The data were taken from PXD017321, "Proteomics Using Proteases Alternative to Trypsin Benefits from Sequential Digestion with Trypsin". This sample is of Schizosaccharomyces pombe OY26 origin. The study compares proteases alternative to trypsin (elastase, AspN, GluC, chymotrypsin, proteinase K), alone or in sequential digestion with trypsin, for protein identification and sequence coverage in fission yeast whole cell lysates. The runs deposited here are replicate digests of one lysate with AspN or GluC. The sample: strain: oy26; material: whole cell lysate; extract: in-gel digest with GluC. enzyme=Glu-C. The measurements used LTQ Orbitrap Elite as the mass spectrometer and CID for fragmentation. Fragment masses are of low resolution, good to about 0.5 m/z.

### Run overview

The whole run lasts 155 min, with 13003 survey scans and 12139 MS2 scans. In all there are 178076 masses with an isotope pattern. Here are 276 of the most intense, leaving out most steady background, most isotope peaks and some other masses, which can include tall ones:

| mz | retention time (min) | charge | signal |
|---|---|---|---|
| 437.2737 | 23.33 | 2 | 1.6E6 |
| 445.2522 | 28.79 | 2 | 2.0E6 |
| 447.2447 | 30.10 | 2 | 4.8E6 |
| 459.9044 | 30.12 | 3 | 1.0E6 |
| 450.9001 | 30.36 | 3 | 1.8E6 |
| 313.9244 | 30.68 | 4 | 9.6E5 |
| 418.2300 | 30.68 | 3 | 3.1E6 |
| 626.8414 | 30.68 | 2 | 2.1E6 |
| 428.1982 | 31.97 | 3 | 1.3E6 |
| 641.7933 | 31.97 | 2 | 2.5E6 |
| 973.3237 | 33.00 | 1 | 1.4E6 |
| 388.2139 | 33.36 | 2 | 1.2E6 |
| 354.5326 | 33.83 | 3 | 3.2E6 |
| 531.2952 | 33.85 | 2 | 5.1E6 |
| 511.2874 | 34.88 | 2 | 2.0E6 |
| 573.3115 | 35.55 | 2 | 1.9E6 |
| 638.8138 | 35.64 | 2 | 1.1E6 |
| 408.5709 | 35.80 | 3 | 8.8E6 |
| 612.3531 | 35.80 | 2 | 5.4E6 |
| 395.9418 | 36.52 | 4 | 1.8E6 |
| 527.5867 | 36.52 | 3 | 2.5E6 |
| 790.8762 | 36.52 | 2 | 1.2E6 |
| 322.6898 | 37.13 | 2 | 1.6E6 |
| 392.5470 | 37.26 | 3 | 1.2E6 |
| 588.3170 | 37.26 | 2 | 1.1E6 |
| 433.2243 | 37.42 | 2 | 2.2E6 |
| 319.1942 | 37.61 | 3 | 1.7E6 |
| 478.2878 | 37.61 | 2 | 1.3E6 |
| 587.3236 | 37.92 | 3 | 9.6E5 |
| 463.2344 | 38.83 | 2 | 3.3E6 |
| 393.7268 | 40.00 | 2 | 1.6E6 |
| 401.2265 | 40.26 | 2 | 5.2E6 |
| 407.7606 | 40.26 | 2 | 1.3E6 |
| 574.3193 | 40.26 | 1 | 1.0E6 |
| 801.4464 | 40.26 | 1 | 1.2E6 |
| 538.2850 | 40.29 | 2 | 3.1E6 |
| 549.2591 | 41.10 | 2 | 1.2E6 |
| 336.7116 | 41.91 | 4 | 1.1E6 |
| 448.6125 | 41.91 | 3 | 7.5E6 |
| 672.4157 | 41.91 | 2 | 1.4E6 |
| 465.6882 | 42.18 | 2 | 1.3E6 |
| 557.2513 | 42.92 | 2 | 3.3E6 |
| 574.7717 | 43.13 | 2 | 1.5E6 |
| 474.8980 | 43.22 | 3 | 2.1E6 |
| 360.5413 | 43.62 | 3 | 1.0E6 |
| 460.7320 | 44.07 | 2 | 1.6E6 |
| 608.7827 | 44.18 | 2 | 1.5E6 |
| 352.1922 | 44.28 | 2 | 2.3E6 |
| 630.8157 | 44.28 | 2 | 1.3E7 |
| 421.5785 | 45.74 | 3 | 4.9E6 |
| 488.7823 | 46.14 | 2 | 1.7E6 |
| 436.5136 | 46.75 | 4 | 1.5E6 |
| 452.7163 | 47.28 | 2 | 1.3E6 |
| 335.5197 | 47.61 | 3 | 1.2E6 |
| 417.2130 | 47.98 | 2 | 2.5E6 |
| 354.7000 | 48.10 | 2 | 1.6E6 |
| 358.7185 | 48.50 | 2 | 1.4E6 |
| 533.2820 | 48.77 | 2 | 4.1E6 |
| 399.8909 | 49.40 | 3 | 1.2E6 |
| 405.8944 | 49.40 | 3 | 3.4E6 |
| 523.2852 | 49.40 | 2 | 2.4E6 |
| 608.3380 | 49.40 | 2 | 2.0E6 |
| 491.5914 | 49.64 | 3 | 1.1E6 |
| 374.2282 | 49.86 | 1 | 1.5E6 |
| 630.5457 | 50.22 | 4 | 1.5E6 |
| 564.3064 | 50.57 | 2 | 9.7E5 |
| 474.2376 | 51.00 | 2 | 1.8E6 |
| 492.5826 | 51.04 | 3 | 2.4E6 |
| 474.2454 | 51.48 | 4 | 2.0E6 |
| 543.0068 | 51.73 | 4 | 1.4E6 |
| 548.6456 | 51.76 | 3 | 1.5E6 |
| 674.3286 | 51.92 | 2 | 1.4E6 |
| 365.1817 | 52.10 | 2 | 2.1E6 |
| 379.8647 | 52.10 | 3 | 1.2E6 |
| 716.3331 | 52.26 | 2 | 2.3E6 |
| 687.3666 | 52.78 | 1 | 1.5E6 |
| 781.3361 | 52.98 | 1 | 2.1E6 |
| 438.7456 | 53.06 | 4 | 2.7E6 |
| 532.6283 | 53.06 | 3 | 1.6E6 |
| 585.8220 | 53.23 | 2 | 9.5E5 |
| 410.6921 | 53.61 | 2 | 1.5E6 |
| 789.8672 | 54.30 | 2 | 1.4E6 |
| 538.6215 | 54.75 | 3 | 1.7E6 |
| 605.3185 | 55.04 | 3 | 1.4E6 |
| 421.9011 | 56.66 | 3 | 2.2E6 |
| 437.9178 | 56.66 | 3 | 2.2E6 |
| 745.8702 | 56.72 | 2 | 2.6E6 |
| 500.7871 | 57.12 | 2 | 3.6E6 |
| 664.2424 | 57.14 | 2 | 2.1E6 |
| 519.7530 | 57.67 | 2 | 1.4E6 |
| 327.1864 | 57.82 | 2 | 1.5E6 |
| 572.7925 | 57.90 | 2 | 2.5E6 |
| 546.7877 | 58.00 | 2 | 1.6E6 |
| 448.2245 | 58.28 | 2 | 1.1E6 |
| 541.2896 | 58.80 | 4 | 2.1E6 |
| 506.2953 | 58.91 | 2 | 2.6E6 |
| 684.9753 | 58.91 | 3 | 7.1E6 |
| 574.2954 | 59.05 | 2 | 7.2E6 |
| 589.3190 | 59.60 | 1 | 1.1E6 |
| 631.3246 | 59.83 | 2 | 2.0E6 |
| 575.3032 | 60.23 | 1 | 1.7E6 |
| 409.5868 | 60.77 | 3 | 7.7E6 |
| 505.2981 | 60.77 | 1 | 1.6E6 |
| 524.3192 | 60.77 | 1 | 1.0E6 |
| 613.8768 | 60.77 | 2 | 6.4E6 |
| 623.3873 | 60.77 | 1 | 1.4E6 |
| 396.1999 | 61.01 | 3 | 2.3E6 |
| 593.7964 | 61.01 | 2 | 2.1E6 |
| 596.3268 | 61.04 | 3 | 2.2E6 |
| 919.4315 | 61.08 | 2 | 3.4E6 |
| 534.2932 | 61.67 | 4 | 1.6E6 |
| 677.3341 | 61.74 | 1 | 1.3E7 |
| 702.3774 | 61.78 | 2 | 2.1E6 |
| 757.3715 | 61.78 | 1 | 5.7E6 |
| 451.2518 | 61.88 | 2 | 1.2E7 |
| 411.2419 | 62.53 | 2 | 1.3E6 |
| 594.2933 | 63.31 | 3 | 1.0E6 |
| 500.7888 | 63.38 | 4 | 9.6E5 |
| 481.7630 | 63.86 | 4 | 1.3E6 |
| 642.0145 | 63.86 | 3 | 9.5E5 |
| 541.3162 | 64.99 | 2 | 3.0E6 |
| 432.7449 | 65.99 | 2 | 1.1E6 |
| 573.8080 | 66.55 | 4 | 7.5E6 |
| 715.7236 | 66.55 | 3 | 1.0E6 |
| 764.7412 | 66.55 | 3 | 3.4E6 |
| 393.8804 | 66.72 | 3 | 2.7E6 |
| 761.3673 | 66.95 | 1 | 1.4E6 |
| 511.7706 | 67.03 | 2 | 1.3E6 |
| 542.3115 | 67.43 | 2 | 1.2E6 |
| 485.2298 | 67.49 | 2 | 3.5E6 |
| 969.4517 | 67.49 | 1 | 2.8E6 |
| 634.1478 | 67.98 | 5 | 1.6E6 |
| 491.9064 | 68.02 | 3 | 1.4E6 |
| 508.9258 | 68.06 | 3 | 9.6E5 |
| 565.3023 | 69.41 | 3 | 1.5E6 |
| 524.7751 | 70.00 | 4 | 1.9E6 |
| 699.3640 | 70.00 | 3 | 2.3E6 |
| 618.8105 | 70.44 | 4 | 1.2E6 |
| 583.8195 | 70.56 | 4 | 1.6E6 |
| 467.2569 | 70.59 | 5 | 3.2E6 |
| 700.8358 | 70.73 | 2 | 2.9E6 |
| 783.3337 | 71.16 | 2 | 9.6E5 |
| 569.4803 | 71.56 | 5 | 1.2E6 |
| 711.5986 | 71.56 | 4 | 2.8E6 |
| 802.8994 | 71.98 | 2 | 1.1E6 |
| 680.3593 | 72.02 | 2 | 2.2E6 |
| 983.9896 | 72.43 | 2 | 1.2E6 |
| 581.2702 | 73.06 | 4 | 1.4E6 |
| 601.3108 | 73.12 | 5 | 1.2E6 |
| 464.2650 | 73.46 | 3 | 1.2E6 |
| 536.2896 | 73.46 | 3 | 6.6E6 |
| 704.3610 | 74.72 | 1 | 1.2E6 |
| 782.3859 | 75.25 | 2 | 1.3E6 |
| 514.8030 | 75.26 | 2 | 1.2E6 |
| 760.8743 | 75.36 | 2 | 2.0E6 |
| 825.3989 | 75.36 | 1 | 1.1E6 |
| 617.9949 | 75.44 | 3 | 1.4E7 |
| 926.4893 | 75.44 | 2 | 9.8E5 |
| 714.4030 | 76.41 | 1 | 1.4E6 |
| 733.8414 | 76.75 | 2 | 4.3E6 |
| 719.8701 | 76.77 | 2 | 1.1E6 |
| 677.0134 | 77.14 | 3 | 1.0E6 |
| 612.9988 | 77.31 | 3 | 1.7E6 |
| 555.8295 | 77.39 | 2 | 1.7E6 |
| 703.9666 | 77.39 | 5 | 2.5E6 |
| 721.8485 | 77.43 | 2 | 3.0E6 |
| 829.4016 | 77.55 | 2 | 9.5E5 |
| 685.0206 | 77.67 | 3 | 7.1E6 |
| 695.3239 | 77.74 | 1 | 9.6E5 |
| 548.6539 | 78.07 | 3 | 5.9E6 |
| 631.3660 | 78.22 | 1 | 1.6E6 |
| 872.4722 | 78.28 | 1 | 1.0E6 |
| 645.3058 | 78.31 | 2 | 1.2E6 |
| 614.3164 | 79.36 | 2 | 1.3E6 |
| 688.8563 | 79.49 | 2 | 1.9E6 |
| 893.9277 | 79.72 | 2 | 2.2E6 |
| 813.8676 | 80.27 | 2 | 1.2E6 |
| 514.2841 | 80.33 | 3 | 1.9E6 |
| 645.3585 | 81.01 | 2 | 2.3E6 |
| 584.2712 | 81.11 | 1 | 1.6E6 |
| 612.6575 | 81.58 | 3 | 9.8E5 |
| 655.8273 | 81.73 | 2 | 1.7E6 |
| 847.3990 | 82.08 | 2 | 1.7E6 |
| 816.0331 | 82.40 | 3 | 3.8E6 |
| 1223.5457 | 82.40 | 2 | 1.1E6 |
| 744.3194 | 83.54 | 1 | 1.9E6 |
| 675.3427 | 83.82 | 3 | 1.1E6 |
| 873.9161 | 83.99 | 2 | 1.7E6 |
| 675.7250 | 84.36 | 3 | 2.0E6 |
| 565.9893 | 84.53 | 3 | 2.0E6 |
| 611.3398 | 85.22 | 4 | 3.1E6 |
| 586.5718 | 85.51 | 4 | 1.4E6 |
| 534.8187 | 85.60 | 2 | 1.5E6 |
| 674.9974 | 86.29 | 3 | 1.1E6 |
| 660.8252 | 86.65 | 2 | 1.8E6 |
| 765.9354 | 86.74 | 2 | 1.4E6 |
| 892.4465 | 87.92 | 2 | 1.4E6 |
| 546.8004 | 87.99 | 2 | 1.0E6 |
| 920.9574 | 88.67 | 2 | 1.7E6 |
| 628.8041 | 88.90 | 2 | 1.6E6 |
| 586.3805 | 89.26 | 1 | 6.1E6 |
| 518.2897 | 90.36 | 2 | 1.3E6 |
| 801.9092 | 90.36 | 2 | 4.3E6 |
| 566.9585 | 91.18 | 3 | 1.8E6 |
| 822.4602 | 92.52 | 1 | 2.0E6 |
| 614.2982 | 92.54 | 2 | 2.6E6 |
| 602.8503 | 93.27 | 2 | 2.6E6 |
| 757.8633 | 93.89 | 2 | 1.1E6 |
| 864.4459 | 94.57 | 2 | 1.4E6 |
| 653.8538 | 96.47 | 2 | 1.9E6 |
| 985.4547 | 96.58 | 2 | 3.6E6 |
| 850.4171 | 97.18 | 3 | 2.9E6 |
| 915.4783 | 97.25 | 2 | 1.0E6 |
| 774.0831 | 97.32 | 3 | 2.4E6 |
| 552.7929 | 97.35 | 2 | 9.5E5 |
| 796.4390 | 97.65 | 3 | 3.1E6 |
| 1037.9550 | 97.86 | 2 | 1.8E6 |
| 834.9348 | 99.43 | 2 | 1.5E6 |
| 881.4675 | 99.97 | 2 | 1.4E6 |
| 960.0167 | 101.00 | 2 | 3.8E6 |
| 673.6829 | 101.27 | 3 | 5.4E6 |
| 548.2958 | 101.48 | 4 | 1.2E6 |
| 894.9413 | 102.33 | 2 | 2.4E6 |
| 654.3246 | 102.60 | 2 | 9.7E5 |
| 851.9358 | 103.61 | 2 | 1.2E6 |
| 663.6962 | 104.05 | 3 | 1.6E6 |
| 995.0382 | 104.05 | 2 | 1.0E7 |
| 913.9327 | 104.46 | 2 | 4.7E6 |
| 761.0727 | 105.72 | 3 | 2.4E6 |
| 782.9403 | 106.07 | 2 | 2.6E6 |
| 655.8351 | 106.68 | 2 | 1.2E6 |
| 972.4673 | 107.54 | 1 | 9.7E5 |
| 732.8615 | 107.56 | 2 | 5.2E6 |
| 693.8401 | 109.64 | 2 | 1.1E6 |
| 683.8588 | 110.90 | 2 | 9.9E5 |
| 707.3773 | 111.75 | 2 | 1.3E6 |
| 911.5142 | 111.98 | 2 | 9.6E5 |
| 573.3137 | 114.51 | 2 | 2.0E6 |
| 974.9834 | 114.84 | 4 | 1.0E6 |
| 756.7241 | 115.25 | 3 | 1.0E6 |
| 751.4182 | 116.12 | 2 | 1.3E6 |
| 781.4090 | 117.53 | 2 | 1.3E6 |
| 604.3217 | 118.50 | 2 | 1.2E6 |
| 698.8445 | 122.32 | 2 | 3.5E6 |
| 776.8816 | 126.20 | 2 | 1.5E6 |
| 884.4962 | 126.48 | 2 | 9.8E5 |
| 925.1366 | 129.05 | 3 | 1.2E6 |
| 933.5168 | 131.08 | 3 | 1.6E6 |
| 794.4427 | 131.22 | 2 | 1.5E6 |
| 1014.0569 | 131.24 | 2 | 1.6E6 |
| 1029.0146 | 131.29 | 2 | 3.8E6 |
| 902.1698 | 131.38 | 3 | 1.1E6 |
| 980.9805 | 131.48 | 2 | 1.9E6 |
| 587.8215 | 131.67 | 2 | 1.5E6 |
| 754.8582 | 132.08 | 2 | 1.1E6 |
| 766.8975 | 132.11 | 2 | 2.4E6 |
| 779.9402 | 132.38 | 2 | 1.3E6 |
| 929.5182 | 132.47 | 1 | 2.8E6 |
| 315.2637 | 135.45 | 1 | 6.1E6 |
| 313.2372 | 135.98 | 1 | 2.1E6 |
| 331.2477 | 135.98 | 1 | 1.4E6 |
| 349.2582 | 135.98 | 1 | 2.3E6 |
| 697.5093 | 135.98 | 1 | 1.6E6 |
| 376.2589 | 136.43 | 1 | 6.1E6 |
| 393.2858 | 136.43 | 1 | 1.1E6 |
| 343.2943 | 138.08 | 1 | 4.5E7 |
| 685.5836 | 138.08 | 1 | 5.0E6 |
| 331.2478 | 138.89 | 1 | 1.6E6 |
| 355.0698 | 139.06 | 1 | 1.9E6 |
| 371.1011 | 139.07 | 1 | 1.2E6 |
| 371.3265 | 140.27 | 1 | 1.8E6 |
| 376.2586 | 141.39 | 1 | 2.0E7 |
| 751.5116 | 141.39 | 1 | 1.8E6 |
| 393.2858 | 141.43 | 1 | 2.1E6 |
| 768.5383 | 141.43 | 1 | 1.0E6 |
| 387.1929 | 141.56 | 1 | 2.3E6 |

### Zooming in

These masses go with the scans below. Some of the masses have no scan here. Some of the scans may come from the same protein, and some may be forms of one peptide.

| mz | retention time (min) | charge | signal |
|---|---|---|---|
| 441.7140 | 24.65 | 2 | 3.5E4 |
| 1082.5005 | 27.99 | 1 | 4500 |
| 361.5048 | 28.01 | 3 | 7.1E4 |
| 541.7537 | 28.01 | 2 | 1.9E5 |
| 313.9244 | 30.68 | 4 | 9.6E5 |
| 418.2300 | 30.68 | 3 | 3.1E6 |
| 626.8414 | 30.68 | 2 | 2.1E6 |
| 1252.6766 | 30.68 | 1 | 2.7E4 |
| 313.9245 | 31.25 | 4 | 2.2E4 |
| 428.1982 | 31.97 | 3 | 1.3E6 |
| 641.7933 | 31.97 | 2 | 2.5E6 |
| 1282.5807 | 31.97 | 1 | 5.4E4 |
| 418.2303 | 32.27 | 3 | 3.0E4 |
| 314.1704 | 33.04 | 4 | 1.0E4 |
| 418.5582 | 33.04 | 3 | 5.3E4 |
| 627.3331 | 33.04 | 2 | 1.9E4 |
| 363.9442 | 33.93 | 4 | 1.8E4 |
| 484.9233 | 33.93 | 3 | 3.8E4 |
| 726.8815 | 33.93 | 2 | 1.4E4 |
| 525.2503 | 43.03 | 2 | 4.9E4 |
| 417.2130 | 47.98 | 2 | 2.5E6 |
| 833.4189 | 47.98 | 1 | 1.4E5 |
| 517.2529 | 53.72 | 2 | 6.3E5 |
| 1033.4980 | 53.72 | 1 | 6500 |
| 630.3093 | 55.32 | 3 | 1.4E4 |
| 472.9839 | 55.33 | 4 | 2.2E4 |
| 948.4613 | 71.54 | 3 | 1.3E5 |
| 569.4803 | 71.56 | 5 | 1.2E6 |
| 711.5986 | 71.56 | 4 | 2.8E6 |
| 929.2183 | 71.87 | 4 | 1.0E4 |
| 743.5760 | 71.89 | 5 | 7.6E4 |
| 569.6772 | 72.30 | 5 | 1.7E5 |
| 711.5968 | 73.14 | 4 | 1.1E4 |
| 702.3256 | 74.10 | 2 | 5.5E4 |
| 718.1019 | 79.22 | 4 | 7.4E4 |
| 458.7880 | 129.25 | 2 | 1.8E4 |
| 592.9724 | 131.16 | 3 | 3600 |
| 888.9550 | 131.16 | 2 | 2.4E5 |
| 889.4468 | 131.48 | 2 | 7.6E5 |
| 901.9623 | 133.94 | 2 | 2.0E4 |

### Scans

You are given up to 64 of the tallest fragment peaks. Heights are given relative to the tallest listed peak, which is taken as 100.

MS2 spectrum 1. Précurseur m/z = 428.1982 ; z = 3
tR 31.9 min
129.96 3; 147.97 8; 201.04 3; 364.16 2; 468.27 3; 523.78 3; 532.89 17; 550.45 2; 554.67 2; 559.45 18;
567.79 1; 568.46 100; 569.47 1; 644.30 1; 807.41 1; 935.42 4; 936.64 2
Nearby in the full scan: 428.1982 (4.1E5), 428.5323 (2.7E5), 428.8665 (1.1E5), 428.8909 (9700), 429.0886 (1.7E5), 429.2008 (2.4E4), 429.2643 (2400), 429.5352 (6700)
Assignment: AEKYKAEDEAE
Confidence: highly likely
Fragment assignments: 147.97 y(1) | 935.42 b(8) | 468.27 b(8)(2+) | 568.46 b(10)(2+) | 129.96 y(1)-18 | 523.78 b(9)-18(2+) | 559.45 b(10)-18(2+) | 532.89 b(9)(2+) or y(9)-18(2+)

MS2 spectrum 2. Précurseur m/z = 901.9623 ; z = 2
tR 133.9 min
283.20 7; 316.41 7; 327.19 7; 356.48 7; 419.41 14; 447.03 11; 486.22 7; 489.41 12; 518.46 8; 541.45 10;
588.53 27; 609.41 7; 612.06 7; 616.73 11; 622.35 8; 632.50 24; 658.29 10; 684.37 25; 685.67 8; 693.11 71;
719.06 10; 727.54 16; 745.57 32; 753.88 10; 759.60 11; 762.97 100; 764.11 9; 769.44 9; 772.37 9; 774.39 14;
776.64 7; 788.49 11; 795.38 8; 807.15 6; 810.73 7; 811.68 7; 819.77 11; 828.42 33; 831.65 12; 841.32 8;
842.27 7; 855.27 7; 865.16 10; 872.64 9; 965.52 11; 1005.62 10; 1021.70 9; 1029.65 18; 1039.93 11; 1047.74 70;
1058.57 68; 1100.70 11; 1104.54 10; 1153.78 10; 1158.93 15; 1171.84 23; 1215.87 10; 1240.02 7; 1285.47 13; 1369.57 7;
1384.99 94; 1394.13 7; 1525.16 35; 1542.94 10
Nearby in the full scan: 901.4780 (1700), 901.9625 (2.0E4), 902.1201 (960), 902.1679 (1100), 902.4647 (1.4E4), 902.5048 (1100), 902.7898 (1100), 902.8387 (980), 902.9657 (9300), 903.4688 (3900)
Assignment: [Delta:H(2)C(2)]-VTFDVDANGILNVSALE
Confidence: highly likely
Fragment assignments: 419.41 y(4) | 518.46 y(5) | 632.50 y(6) | 745.57 y(7) | 1029.65 y(10) | 1100.70 y(11) | 1215.87 y(12) | 489.41 b(4) | 588.53 b(5) | 774.39 b(7) | 1058.57 b(10) | 1171.84 b(11) | 1384.99 b(13) | 1542.94 b(15) | 727.54 y(7)-18 | 356.48 b(3)-18 | 685.67 b(6)-18 | 1153.78 b(11)-18

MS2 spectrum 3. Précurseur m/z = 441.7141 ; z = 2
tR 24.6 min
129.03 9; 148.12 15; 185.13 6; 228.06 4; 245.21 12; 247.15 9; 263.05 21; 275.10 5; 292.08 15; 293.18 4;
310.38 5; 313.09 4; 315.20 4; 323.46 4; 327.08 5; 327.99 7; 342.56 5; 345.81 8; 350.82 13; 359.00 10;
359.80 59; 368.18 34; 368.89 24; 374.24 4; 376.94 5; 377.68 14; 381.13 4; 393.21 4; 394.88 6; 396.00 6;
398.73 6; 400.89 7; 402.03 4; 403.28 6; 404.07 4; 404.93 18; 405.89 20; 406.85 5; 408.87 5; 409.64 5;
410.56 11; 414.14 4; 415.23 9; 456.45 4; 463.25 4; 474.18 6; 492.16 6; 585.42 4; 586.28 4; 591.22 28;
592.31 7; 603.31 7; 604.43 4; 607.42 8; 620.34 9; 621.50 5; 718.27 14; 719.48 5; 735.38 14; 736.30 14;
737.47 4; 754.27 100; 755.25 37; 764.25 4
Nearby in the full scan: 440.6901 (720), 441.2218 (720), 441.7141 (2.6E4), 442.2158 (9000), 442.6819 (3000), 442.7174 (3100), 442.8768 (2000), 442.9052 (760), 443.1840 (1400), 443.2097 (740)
Assignment: KYKAEDE
Confidence: highly likely
Fragment assignments: 148.12 y(1) | 263.05 y(2) | 591.22 y(5) | 754.27 y(6) | 377.68 y(6)(2+) | 292.08 b(2) | 620.34 b(5) | 735.38 b(6) | 368.18 b(6)(2+) | 736.30 y(6)-18 | 275.10 b(2)-17 | 403.28 b(3)-17 | 474.18 b(4)-17 | 603.31 b(5)-17 | 718.27 b(6)-17 | 621.50 b(5)+i | 737.47 y(6)-18+i | 755.25 y(6)+i

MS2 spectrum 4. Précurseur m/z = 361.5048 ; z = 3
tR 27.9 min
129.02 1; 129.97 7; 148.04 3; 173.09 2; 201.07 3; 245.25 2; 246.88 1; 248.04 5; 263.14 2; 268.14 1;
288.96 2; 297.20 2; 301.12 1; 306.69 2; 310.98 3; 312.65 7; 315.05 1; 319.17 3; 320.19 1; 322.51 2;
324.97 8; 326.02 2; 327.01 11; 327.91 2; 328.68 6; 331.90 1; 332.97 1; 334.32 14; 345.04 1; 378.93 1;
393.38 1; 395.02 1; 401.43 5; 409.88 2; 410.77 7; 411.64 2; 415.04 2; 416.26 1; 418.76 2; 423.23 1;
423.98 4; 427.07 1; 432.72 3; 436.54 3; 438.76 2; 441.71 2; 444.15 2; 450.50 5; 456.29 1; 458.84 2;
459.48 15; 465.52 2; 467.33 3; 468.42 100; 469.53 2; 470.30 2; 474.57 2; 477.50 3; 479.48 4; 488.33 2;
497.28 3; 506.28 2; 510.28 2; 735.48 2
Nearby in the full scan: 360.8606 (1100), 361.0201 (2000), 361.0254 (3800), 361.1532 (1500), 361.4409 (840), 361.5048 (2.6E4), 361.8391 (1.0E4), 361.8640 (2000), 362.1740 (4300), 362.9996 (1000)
Assignment: AEKYKAEDE
Confidence: almost certain
Fragment assignments: 148.04 y(1) | 441.71 y(7)(2+) | 201.07 b(2) | 410.77 b(7)(2+) | 468.42 b(8)(2+) | 459.48 b(8)-18(2+) | 173.09 a(2)

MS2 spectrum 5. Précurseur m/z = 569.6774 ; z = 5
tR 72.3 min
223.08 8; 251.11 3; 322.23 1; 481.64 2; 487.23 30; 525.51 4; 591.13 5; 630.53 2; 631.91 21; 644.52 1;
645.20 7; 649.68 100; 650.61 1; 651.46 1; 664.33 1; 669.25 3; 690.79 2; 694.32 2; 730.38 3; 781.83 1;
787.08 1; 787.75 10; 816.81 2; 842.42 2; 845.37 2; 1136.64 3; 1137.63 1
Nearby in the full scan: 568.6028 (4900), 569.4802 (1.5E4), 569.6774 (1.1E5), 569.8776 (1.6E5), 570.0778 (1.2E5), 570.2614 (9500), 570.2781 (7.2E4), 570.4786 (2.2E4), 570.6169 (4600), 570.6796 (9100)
Assignment: SYAYSLRNSLDDPN[Deamidated]LKDKVDASDKE
Confidence: more likely than not
Fragment assignments: 664.33 y(6) | 730.38 y(13)(2+) | 487.23 y(13)(3+) | 845.37 y(15)(2+) | 251.11 b(2) | 223.08 a(2) | 787.75 y(21)(3+) or y(14)(2+)

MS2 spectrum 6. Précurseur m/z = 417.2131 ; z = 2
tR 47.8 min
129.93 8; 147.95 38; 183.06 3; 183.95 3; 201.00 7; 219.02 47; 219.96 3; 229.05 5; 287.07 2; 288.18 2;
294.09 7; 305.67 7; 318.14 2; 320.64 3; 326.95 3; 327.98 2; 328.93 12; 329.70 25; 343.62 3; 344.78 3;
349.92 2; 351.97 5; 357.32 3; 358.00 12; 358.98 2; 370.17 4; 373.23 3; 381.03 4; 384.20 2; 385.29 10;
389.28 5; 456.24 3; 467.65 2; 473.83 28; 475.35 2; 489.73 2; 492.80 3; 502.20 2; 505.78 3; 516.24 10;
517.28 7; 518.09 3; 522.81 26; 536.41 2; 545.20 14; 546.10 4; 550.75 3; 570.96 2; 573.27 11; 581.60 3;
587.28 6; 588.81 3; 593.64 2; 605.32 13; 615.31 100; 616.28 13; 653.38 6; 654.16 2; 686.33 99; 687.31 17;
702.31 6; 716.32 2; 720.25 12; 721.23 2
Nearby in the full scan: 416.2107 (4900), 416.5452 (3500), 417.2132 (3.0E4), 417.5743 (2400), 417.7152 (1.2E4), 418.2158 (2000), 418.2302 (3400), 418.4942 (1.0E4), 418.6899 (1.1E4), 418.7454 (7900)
Assignment: IDRMVAE
Confidence: almost certain
Fragment assignments: 147.95 y(1) | 219.02 y(2) | 318.14 y(3) | 605.32 y(5) | 720.25 y(6) | 229.05 b(2) | 385.29 b(3) | 516.24 b(4) | 615.31 b(5) | 686.33 b(6) | 129.93 y(1)-18 | 702.31 y(6)-18 | 616.28 b(5)+i | 687.31 b(6)+i | 721.23 y(6)+i

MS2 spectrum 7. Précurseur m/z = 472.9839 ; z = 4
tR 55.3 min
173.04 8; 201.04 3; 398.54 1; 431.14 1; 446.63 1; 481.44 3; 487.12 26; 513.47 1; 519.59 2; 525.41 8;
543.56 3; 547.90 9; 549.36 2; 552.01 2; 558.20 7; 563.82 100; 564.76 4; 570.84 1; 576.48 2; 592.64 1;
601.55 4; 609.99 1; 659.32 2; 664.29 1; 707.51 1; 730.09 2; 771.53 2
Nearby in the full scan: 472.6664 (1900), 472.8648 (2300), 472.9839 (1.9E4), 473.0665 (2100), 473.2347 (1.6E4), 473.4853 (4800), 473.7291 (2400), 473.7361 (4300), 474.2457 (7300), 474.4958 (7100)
Assignment: SLDDPNLKDKVDASDKE
Confidence: almost certain
Fragment assignments: 730.09 y(13)(2+) | 487.12 y(13)(3+) | 525.41 y(14)(3+) | 601.55 y(16)(3+) | 201.04 b(2) | 173.04 a(2) | 563.82 b(10)(2+) or y(15)(3+)

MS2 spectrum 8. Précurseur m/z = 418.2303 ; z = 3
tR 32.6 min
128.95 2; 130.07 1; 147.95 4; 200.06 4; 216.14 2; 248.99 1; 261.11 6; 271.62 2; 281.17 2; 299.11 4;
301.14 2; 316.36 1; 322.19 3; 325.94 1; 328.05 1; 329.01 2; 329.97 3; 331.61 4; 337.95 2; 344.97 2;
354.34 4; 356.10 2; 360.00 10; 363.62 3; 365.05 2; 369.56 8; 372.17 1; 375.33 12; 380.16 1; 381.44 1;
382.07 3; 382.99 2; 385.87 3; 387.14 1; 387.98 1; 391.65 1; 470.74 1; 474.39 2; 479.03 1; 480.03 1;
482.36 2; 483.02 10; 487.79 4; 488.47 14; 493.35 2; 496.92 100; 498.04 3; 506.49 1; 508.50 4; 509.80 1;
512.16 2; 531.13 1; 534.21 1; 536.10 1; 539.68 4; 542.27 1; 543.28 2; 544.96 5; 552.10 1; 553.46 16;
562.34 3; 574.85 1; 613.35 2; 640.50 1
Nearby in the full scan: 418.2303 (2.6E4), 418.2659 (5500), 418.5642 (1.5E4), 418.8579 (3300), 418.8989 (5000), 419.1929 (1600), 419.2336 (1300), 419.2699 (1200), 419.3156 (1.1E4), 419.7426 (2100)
Assignment: SGRIQAKNHLE
Confidence: almost certain
Fragment assignments: 147.95 y(1) | 261.11 y(2) | 356.10 y(6)(2+) | 301.14 b(3) | 613.35 b(6) | 496.92 b(9)(2+) | 553.46 b(10)(2+)

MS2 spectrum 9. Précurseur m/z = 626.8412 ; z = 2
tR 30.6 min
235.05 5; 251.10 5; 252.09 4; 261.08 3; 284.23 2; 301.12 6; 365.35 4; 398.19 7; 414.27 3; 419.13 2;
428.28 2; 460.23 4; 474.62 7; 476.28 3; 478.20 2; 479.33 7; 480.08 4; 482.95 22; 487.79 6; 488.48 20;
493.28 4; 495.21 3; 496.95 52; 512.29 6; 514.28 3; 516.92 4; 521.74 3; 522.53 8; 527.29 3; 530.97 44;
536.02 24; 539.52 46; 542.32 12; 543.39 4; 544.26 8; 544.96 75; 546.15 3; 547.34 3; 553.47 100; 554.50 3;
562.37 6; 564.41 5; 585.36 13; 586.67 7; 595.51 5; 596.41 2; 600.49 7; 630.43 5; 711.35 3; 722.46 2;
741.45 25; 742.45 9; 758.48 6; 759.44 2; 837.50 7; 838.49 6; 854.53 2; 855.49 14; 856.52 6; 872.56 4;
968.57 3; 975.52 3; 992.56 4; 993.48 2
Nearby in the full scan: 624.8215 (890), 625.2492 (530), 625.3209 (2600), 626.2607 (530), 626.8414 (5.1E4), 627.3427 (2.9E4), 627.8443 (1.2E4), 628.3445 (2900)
The same neutral mass as scan 8, at another charge, but 2 min earlier. Shared peaks include scan 8's b(3), b(9)(2+), b(10)(2+) and y(2).
Assignment: SGRIQAKNHLE
Confidence: almost certain
Fragment assignments: 261.08 y(2) | 398.19 y(3) | 512.29 y(4) | 711.35 y(6) | 301.12 b(3) | 414.27 b(4) | 542.32 b(5) | 741.45 b(7) | 855.49 b(8) | 992.56 b(9) | 496.95 b(9)(2+) | 553.47 b(10)(2+) | 495.21 y(4)-17 | 284.23 b(3)-17 | 837.50 b(8)-18 | 975.52 b(9)-17 | 585.36 a(6) | 543.39 b(5)+i | 742.45 b(7)+i | 856.52 b(8)+i | 993.48 b(9)+i

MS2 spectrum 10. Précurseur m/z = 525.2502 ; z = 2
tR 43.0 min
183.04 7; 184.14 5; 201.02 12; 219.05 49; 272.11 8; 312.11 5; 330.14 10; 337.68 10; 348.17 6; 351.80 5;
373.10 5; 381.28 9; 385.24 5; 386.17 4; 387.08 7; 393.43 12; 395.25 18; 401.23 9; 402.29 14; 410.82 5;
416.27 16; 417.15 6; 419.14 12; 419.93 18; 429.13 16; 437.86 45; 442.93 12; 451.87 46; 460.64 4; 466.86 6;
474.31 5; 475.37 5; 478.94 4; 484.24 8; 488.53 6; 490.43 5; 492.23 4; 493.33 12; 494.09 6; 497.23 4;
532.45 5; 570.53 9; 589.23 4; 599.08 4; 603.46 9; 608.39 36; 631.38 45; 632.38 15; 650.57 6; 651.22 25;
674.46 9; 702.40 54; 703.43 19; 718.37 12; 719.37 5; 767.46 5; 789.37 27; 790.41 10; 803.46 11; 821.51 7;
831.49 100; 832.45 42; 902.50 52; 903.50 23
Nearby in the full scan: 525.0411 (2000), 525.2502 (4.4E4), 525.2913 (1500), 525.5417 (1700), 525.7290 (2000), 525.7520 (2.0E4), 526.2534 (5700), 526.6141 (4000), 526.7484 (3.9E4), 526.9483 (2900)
Compared with scan 6, this peptide measures about 216.07 Da heavier. The peaks in common include that scan's b(3) and y(2). Moved by the same mass: that scan's b(5) to 831.49 (b(7) here), b(6) to 902.50 (b(8) here), y(5) to 821.51 (y(7) here).
Assignment: IDRM[Oxidation]VAEAE
Confidence: almost certain
Fragment assignments: 219.05 y(2) | 348.17 y(3) | 419.14 y(4) | 821.51 y(7) | 385.24 b(3) | 631.38 b(5) | 702.40 b(6) | 831.49 b(7) | 416.27 b(7)(2+) | 902.50 b(8) | 451.87 b(8)(2+) | 330.14 y(3)-18 | 401.23 y(4)-18 | 674.46 a(6) | 803.46 y(7)-18 or a(7) | 632.38 b(5)+i | 703.43 b(6)+i | 832.45 b(7)+i | 903.50 b(8)+i

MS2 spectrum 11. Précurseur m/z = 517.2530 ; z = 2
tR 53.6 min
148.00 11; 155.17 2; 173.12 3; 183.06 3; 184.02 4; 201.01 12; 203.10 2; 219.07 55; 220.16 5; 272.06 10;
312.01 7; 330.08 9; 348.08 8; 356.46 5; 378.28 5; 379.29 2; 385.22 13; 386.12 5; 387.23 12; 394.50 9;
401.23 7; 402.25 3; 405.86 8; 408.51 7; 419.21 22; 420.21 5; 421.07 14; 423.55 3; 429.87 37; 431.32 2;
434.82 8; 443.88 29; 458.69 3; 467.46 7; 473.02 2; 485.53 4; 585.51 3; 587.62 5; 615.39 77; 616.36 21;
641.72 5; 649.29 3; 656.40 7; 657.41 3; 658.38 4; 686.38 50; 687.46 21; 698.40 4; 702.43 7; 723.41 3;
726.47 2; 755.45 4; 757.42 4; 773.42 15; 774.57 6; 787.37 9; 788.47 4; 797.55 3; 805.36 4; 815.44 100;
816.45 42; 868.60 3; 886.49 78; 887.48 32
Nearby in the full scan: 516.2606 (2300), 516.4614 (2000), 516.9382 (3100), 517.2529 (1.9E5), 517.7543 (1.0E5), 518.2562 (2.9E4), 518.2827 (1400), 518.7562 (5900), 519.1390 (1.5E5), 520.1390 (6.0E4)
Relative to scan 10, the neutral mass is about 15.99 Da lighter. Recurring here: that scan's b(3), y(2), y(3) and y(4). Shifted by that mass, divided by the ion's charge: scan 10's b(5) to 615.39, b(6) to 686.38, b(7) to 815.44, b(8) to 886.49, b(8)(2+) to 443.88.
Assignment: IDRMVAEAE
Confidence: almost certain
Fragment assignments: 148.00 y(1) | 219.07 y(2) | 348.08 y(3) | 419.21 y(4) | 649.29 y(6) | 805.36 y(7) | 385.22 b(3) | 615.39 b(5) | 686.38 b(6) | 815.44 b(7) | 886.49 b(8) | 443.88 b(8)(2+) | 330.08 y(3)-18 | 401.23 y(4)-18 | 787.37 y(7)-18 | 658.38 a(6) | 201.01 y(2)-18 or a(2) | 386.12 b(3)+i | 420.21 y(4)+i | 616.36 b(5)+i | 687.46 b(6)+i | 816.45 b(7)+i | 887.48 b(8)+i

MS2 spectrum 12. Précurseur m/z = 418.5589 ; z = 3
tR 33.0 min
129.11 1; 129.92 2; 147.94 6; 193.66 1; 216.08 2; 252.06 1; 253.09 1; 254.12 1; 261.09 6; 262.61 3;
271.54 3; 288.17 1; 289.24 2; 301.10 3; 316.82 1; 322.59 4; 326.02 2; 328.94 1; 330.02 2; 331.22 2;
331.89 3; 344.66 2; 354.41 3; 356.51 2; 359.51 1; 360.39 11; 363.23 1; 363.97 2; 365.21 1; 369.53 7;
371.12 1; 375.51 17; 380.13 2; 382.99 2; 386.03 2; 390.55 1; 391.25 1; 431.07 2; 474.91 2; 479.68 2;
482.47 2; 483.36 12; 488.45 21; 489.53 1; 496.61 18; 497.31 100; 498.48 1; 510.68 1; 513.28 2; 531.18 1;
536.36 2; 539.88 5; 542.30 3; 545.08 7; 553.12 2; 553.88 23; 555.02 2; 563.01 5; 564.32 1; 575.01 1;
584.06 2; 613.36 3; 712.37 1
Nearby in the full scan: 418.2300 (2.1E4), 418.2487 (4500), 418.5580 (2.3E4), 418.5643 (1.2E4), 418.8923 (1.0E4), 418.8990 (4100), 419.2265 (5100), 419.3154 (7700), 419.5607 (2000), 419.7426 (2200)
Relative to scan 8, the neutral mass is about 0.99 Da heavier. Recurring here: that scan's b(3), b(6), b(9)(2+), b(10)(2+), y(1) and y(2).
Assignment: SGRIQAKN[Deamidated]HLE
Confidence: highly likely
Fragment assignments: 147.94 y(1) | 261.09 y(2) | 301.10 b(3) | 542.30 b(5) | 271.54 b(5)(2+) | 613.36 b(6) | 497.31 b(9)(2+) | 553.88 b(10)(2+) | 262.61 b(5)-18(2+) | 488.45 b(9)-18(2+)

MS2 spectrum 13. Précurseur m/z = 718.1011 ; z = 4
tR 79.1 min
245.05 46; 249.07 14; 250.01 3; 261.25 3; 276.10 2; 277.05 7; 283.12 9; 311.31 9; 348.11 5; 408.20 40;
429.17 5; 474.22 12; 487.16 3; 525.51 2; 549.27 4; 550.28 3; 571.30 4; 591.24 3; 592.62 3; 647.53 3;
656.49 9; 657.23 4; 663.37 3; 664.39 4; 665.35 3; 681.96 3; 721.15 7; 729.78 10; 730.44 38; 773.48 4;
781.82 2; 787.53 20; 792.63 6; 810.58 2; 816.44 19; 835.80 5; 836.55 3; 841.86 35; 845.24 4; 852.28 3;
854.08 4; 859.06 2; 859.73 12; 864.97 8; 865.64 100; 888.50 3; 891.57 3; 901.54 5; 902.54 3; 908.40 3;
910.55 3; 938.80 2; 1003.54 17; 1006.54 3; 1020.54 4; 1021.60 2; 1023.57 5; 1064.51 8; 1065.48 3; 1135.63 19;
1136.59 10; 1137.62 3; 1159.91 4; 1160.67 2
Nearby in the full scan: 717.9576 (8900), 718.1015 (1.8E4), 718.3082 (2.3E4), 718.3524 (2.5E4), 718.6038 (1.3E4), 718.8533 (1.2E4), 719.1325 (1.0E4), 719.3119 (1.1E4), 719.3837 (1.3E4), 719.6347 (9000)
Assignment: [Delta:H(2)C(2)]-SYAYSLRNSLDDPNLKDKVDASDKE
Confidence: more likely than not
Fragment assignments: 276.10 y(2) | 549.27 y(5) | 664.39 y(6) | 891.57 y(8) | 1006.54 y(9) | 729.78 y(13)(2+) | 787.53 y(14)(2+) | 901.54 y(16)(2+) | 841.86 y(22)(3+) | 277.05 b(2) | 348.11 b(3) | 865.64 b(23)(3+) | 249.07 a(2)

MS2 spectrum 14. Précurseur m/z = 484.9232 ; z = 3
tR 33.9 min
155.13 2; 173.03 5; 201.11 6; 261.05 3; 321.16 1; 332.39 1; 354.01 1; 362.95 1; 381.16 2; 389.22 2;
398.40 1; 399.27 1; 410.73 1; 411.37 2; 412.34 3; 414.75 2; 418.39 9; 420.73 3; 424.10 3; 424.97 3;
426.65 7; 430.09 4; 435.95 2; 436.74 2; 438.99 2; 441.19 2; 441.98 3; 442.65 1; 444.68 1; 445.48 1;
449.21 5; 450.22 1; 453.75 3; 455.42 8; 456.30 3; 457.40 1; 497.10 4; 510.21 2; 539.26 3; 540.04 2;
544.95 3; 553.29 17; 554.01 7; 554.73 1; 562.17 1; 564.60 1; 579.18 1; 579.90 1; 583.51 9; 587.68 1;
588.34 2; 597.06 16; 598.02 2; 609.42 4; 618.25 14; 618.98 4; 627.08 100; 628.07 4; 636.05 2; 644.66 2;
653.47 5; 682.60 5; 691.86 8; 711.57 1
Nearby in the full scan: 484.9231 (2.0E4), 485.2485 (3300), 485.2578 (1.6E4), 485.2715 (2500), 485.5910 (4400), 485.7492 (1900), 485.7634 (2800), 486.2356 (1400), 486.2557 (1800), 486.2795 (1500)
Relative to scan 8, the neutral mass is about 200.08 Da heavier. The peaks in common include that scan's y(2). Moved by the same mass, divided by the ion's charge: scan 8's b(9)(2+) to 597.06 (b(11)(2+) here), b(10)(2+) to 653.47 (b(12)(2+) here).
Assignment: AESGRIQAKNHLE
Confidence: almost certain
Fragment assignments: 261.05 y(2) | 583.51 y(10)(2+) | 627.08 y(11)(2+) | 418.39 y(11)(3+) | 691.86 y(12)(2+) | 201.11 b(2) | 597.06 b(11)(2+) | 653.47 b(12)(2+) | 618.25 y(11)-18(2+) or y(11)-17(2+)

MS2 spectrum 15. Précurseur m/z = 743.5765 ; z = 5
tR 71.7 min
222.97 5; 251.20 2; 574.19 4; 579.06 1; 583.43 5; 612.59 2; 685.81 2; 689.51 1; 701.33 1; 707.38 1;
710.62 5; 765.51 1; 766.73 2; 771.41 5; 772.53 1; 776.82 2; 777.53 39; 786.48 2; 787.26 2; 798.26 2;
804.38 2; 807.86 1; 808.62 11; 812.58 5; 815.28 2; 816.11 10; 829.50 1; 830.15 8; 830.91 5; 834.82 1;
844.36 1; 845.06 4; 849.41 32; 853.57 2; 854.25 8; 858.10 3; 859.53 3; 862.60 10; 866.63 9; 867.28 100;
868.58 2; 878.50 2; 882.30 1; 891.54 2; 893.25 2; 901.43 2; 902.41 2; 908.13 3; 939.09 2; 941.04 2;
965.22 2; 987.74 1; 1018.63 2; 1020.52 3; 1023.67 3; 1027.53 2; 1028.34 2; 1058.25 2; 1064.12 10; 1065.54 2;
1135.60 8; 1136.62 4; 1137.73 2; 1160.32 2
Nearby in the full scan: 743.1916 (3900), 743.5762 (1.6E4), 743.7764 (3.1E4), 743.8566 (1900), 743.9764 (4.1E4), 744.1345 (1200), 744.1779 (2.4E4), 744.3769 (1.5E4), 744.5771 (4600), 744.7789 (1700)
Assignment: SYAYSLRNSLDDPNLKDKVDASDKETVDKAVKE
Confidence: highly likely
Fragment assignments: 710.62 y(13)(2+) | 939.09 y(17)(2+) | 777.53 y(21)(3+) | 854.25 y(23)(3+) | 251.20 b(2) | 808.62 y(15)-18(2+) | 222.97 a(2)

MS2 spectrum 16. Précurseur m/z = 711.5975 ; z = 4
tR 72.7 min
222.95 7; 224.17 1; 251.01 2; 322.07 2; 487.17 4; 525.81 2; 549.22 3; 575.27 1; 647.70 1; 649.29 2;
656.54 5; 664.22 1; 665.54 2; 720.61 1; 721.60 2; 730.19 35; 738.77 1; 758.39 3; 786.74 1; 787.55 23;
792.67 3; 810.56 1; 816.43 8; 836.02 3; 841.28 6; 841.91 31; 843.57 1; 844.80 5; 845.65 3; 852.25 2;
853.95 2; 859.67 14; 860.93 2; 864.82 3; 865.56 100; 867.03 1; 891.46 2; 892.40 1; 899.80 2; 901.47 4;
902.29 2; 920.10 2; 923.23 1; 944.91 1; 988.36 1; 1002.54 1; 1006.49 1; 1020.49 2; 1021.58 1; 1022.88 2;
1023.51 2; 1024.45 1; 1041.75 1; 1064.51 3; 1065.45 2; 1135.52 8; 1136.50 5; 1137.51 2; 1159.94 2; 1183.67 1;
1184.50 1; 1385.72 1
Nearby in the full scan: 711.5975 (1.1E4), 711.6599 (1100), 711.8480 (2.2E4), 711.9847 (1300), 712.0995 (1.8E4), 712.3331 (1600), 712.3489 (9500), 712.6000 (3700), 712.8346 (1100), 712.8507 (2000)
Assignment: SYAYSLRNSLDDPNLKDKVDASDKE
Confidence: almost certain
Fragment assignments: 549.22 y(5) | 730.19 y(13)(2+) | 487.17 y(13)(3+) | 787.55 y(14)(2+) | 844.80 y(15)(2+) | 901.47 y(16)(2+) | 841.91 y(22)(3+) | 865.56 y(23)(3+) | 251.01 b(2) | 841.28 b(7) | 222.95 a(2)

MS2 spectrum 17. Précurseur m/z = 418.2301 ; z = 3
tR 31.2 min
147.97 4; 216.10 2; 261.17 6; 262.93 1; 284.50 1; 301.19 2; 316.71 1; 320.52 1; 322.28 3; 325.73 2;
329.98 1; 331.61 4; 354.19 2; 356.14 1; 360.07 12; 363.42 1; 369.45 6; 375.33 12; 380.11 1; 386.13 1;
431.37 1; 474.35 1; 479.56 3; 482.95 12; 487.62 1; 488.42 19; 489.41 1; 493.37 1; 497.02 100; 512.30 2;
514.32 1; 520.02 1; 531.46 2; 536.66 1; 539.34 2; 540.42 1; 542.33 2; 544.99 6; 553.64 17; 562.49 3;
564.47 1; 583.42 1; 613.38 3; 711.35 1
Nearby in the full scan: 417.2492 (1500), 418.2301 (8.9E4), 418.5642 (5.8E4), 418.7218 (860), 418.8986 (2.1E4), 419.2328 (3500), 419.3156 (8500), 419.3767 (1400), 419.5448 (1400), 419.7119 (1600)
Same precursor as scan 8. Shared peaks include that scan's b(6), b(9)(2+), b(10)(2+), y(1) and y(2).
Assignment: SGRIQAKNHLE
Confidence: almost certain
Fragment assignments: 147.97 y(1) | 261.17 y(2) | 512.30 y(4) | 542.33 b(5) | 613.38 b(6) | 497.02 b(9)(2+) | 553.64 b(10)(2+)

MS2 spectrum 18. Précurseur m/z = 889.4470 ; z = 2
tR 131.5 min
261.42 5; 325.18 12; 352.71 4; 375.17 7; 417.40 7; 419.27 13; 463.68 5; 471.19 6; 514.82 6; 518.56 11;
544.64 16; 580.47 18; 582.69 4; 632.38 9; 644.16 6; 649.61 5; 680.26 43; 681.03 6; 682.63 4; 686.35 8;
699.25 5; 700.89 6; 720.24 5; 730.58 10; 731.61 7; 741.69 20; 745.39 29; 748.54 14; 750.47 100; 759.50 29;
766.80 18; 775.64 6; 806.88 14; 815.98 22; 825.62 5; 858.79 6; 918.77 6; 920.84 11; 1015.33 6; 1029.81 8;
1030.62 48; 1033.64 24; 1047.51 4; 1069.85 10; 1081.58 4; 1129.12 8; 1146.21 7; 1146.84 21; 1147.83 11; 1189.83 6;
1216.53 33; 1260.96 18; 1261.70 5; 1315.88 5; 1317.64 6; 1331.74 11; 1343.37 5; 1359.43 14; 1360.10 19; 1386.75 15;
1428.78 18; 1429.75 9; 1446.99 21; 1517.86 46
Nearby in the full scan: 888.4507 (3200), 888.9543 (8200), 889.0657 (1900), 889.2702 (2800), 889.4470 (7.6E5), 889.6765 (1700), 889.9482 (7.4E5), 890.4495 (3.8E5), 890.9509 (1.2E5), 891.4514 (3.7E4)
Relative to scan 2, the neutral mass is about 25.03 Da lighter. Shared peaks include that scan's y(4), y(5), y(6) and y(7). Shifted by that mass: scan 2's b(10) to 1033.64, b(11) to 1146.84, b(15) to 1517.86.
Assignment: VTFDVDAN[Deamidated]GILNVSALE
Confidence: almost certain
Fragment assignments: 261.42 y(2) | 419.27 y(4) | 518.56 y(5) | 632.38 y(6) | 745.39 y(7) | 858.79 y(8) | 1030.62 y(10) | 1216.53 y(12) | 1315.88 y(13) | 748.54 b(7) | 1033.64 b(10) | 1146.84 b(11) | 1260.96 b(12) | 1446.99 b(14) | 1517.86 b(15) | 730.58 b(7)-18 | 1428.78 b(14)-18 | 649.61 a(6) | 1331.74 a(13) | 1147.83 b(11)+i | 1429.75 b(14)-18+i

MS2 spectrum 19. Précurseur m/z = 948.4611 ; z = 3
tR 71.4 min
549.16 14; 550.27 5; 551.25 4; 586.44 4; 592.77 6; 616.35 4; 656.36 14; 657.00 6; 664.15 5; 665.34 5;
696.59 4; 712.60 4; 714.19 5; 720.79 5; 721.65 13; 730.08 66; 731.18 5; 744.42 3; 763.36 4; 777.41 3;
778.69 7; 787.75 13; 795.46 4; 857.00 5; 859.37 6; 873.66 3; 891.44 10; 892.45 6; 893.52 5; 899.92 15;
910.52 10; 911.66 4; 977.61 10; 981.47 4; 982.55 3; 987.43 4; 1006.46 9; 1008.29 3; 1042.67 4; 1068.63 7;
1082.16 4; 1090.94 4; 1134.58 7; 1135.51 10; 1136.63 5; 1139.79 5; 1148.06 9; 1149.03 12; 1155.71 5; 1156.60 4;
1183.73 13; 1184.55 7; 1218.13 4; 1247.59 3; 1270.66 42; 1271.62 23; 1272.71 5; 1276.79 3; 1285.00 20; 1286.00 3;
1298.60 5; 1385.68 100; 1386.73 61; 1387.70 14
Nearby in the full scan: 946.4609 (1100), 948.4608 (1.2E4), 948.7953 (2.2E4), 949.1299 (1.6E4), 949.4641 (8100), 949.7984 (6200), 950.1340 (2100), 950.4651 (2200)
Assignment: SYAYSLRNSLDDPNLKDKVDASDKE
Confidence: almost certain
Fragment assignments: 549.16 y(5) | 763.36 y(7) | 891.44 y(8) | 1006.46 y(9) | 1134.58 y(10) | 1247.59 y(11) | 730.08 y(13)(2+) | 1155.71 b(10) | 1270.66 b(11) | 1385.68 b(12) | 1148.06 b(20)(2+) | 1183.73 b(21)(2+) | 1285.00 b(23)(2+) | 910.52 b(16)-18(2+) | 550.27 y(5)+i | 1156.60 b(10)+i | 1271.62 b(11)+i | 1386.73 b(12)+i

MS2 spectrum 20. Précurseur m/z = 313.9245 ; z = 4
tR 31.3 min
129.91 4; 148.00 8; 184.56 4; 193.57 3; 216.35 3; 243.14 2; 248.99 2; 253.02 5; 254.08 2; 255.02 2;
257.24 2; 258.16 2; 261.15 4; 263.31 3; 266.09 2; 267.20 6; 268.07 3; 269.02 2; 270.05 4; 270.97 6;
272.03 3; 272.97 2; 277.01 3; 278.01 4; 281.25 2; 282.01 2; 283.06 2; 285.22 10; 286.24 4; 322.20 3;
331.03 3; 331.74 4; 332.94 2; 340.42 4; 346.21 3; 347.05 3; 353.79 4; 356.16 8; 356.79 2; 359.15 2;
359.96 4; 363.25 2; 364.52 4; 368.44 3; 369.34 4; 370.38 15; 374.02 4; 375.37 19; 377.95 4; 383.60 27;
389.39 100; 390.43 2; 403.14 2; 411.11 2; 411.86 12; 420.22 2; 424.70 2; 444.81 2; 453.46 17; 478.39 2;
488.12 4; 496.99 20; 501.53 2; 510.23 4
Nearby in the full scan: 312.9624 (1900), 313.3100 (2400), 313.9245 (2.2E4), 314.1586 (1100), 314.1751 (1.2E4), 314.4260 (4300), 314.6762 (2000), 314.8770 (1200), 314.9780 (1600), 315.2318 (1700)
The same neutral mass as scan 8, at another charge. The peaks in common include that scan's b(9)(2+), y(1) and y(2).
Assignment: SGRIQAKNHLE
Confidence: almost certain
Fragment assignments: 148.00 y(1) | 261.15 y(2) | 370.38 y(9)(3+) | 389.39 y(10)(3+) | 496.99 b(9)(2+)

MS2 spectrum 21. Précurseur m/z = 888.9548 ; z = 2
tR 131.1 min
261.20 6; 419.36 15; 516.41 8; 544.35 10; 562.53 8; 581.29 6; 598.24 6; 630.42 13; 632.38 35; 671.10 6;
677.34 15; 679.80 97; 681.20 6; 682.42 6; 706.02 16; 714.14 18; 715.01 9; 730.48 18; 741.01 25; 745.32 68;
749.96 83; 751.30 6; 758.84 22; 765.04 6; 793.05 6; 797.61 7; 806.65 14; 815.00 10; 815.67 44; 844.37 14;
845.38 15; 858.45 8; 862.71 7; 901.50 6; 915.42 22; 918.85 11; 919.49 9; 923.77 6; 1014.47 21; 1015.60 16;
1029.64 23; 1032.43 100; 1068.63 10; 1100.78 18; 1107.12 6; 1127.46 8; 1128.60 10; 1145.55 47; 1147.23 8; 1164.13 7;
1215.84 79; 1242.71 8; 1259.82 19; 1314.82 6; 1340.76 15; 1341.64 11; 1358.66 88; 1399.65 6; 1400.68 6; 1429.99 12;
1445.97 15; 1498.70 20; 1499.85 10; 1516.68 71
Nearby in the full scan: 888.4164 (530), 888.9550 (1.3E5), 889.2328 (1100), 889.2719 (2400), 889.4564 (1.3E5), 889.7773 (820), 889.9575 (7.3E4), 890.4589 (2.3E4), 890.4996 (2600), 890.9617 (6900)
Compared with scan 18, this peptide measures about 0.98 Da lighter. The peaks in common include scan 18's y(2), y(4), y(6), y(7) and y(8).
Assignment: VTFDVDANGILNVSALE
Confidence: almost certain
Fragment assignments: 261.20 y(2) | 419.36 y(4) | 632.38 y(6) | 745.32 y(7) | 858.45 y(8) | 915.42 y(9) | 1029.64 y(10) | 1100.78 y(11) | 1215.84 y(12) | 1314.82 y(13) | 562.53 b(5) | 677.34 b(6) | 919.49 b(9) | 1032.43 b(10) | 1145.55 b(11) | 1259.82 b(12) | 1358.66 b(13) | 1445.97 b(14) | 1516.68 b(15) | 544.35 b(5)-18 | 730.48 b(7)-18 | 844.37 b(8)-18 | 845.38 b(8)-17 | 901.50 b(9)-18 | 1014.47 b(10)-18 | 1127.46 b(11)-18 | 1128.60 b(11)-17 | 1242.71 b(12)-17 | 1340.76 b(13)-18 | 1498.70 b(15)-18 | 1015.60 b(10)-18+i | 1499.85 b(15)-18+i

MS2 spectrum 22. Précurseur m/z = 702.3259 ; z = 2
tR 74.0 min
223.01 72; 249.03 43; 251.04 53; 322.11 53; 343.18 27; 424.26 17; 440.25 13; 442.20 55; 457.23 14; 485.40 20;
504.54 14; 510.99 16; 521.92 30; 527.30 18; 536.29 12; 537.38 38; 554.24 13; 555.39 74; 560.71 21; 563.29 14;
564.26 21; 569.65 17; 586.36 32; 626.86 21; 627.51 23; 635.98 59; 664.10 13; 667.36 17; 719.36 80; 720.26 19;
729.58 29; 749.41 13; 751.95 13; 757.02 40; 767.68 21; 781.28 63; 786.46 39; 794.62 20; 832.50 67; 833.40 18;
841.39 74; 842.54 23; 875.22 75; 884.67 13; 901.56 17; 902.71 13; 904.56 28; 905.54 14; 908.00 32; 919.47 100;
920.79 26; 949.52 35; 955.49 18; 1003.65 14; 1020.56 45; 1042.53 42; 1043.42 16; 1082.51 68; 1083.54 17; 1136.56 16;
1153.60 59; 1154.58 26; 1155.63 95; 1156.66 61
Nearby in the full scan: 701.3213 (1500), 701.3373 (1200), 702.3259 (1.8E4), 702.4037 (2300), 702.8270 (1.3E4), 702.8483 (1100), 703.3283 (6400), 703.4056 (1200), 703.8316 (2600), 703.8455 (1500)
Assignment: SYAYSLRNSLDD
Confidence: almost certain
Fragment assignments: 249.03 y(2) | 563.29 y(5) | 719.36 y(6) | 832.50 y(7) | 919.47 y(8) | 1082.51 y(9) | 1153.60 y(10) | 251.04 b(2) | 322.11 b(3) | 841.39 b(7) | 955.49 b(8) | 1042.53 b(9) | 521.92 b(9)(2+) | 1155.63 b(10) | 635.98 b(11)(2+) | 1136.56 y(10)-17 | 554.24 b(5)-18 | 667.36 b(6)-18 | 223.01 a(2) | 457.23 a(4) | 720.26 y(6)+i | 833.40 y(7)+i | 842.54 b(7)+i | 1043.42 b(9)+i | 1083.54 y(9)+i | 1154.58 y(10)+i | 1156.66 b(10)+i

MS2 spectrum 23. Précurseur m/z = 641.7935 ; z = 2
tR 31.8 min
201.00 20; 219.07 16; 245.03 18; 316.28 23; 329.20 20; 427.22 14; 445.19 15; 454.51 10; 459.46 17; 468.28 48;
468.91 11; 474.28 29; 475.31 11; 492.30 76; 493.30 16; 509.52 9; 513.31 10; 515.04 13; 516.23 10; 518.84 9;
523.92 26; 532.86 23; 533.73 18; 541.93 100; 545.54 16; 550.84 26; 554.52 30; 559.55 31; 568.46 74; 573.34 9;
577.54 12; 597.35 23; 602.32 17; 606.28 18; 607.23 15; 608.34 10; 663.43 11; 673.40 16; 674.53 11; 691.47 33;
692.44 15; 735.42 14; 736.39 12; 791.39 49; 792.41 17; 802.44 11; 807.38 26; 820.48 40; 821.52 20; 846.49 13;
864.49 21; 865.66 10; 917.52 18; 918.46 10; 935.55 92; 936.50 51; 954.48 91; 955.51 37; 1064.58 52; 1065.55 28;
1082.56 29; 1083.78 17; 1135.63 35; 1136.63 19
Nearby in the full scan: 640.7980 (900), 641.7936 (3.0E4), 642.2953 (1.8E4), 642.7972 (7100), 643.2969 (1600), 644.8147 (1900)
Same neutral mass as scan 1, at another charge and at about the same time. The peaks in common include that scan's b(8), b(8)(2+) and b(10)(2+).
Assignment: AEKYKAEDEAE
Confidence: almost certain
Fragment assignments: 219.07 y(2) | 791.39 y(7) | 954.48 y(8) | 1082.56 y(9) | 541.93 y(9)(2+) | 329.20 b(3) | 492.30 b(4) | 691.47 b(6) | 820.48 b(7) | 935.55 b(8) | 468.28 b(8)(2+) | 1064.58 b(9) | 1135.63 b(10) | 568.46 b(10)(2+) | 445.19 y(4)-18 | 474.28 b(4)-18 | 602.32 b(5)-18 | 673.40 b(6)-18 | 802.44 b(7)-18 | 917.52 b(8)-18 | 532.86 b(9)(2+) or y(9)-18(2+) | 663.43 y(6) or a(6) | 493.30 b(4)+i | 692.44 b(6)+i | 792.41 y(7)+i | 821.52 b(7)+i | 936.50 b(8)+i | 955.51 y(8)+i | 1136.63 b(10)+i

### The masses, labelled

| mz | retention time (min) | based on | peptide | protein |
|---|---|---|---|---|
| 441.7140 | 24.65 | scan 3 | KYKAEDE | ssa2 (or a close relative) |
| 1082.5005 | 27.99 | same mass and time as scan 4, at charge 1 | AEKYKAEDE | ssa2 (or a close relative) |
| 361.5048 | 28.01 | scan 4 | AEKYKAEDE | ssa2 (or a close relative) |
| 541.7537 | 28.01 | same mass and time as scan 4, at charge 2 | AEKYKAEDE | ssa2 (or a close relative) |
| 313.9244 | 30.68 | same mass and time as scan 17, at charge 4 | SGRIQAKNHLE | ssa2 |
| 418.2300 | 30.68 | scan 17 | SGRIQAKNHLE | ssa2 |
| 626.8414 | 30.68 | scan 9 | SGRIQAKNHLE | ssa2 |
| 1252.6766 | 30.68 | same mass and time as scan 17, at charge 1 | SGRIQAKNHLE | ssa2 |
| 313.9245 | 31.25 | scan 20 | SGRIQAKNHLE | ssa2 |
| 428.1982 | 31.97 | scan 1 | AEKYKAEDEAE | ssa2 (or a close relative) |
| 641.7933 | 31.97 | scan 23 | AEKYKAEDEAE | ssa2 (or a close relative) |
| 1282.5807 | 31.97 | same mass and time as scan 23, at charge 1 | AEKYKAEDEAE | ssa2 (or a close relative) |
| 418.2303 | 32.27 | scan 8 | SGRIQAKNHLE | ssa2 |
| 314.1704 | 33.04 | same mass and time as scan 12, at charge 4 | SGRIQAKN[Deamidated]HLE | ssa2 |
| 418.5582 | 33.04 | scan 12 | SGRIQAKN[Deamidated]HLE | ssa2 |
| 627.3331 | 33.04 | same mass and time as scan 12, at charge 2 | SGRIQAKN[Deamidated]HLE | ssa2 |
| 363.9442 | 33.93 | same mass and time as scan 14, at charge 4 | AESGRIQAKNHLE | ssa2 |
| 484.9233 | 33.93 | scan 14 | AESGRIQAKNHLE | ssa2 |
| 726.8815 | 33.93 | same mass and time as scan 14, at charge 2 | AESGRIQAKNHLE | ssa2 |
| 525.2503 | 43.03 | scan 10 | IDRM[Oxidation]VAEAE | ssa2 |
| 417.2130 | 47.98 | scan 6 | IDRMVAE | ssa2 |
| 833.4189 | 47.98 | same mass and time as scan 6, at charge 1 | IDRMVAE | ssa2 |
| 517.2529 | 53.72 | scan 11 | IDRMVAEAE | ssa2 |
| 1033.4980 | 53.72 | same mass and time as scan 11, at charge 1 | IDRMVAEAE | ssa2 |
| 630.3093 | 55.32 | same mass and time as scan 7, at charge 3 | SLDDPNLKDKVDASDKE | ssa2 (or a close relative) |
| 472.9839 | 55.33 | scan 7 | SLDDPNLKDKVDASDKE | ssa2 (or a close relative) |
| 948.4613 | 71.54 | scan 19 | SYAYSLRNSLDDPNLKDKVDASDKE | ssa2 (or a close relative) |
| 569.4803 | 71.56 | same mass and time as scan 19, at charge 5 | SYAYSLRNSLDDPNLKDKVDASDKE | ssa2 (or a close relative) |
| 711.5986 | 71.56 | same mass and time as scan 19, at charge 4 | SYAYSLRNSLDDPNLKDKVDASDKE | ssa2 (or a close relative) |
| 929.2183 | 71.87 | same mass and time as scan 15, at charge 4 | SYAYSLRNSLDDPNLKDKVDASDKETVDKAVKE | ssa2 |
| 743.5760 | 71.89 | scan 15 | SYAYSLRNSLDDPNLKDKVDASDKETVDKAVKE | ssa2 |
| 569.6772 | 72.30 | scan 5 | SYAYSLRNSLDDPN[Deamidated]LKDKVDASDKE (uncertain) | ssa2 (or a close relative), if the peptide is right |
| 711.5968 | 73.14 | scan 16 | SYAYSLRNSLDDPNLKDKVDASDKE | ssa2 (or a close relative) |
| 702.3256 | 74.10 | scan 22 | SYAYSLRNSLDD | ssa2 (or a close relative) |
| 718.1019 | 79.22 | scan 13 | [Delta:H(2)C(2)]-SYAYSLRNSLDDPNLKDKVDASDKE (uncertain) | ssa2 (or a close relative), if the peptide is right |
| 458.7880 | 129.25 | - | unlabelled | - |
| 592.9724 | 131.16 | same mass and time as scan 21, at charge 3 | VTFDVDANGILNVSALE | ssa2 (or a close relative) |
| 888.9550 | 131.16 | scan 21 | VTFDVDANGILNVSALE | ssa2 (or a close relative) |
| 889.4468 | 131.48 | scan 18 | VTFDVDAN[Deamidated]GILNVSALE | ssa2 (or a close relative) |
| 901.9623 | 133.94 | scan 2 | [Delta:H(2)C(2)]-VTFDVDANGILNVSALE | ssa2 (or a close relative) |

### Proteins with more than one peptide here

- Scans 1, 2, 3, 4, 6, 7, 8, 9, 10, 11, 12, 14, 15, 16, 17, 18, 19, 20, 21, 22 and 23: 12 peptides of Probable heat shock protein ssa2 (ssa2, O59855). These scans cover residues 474-490 and 513-574 of its 647 residues. 7 of the peptides could also come from a close relative. Scans 5 and 13 may belong here too.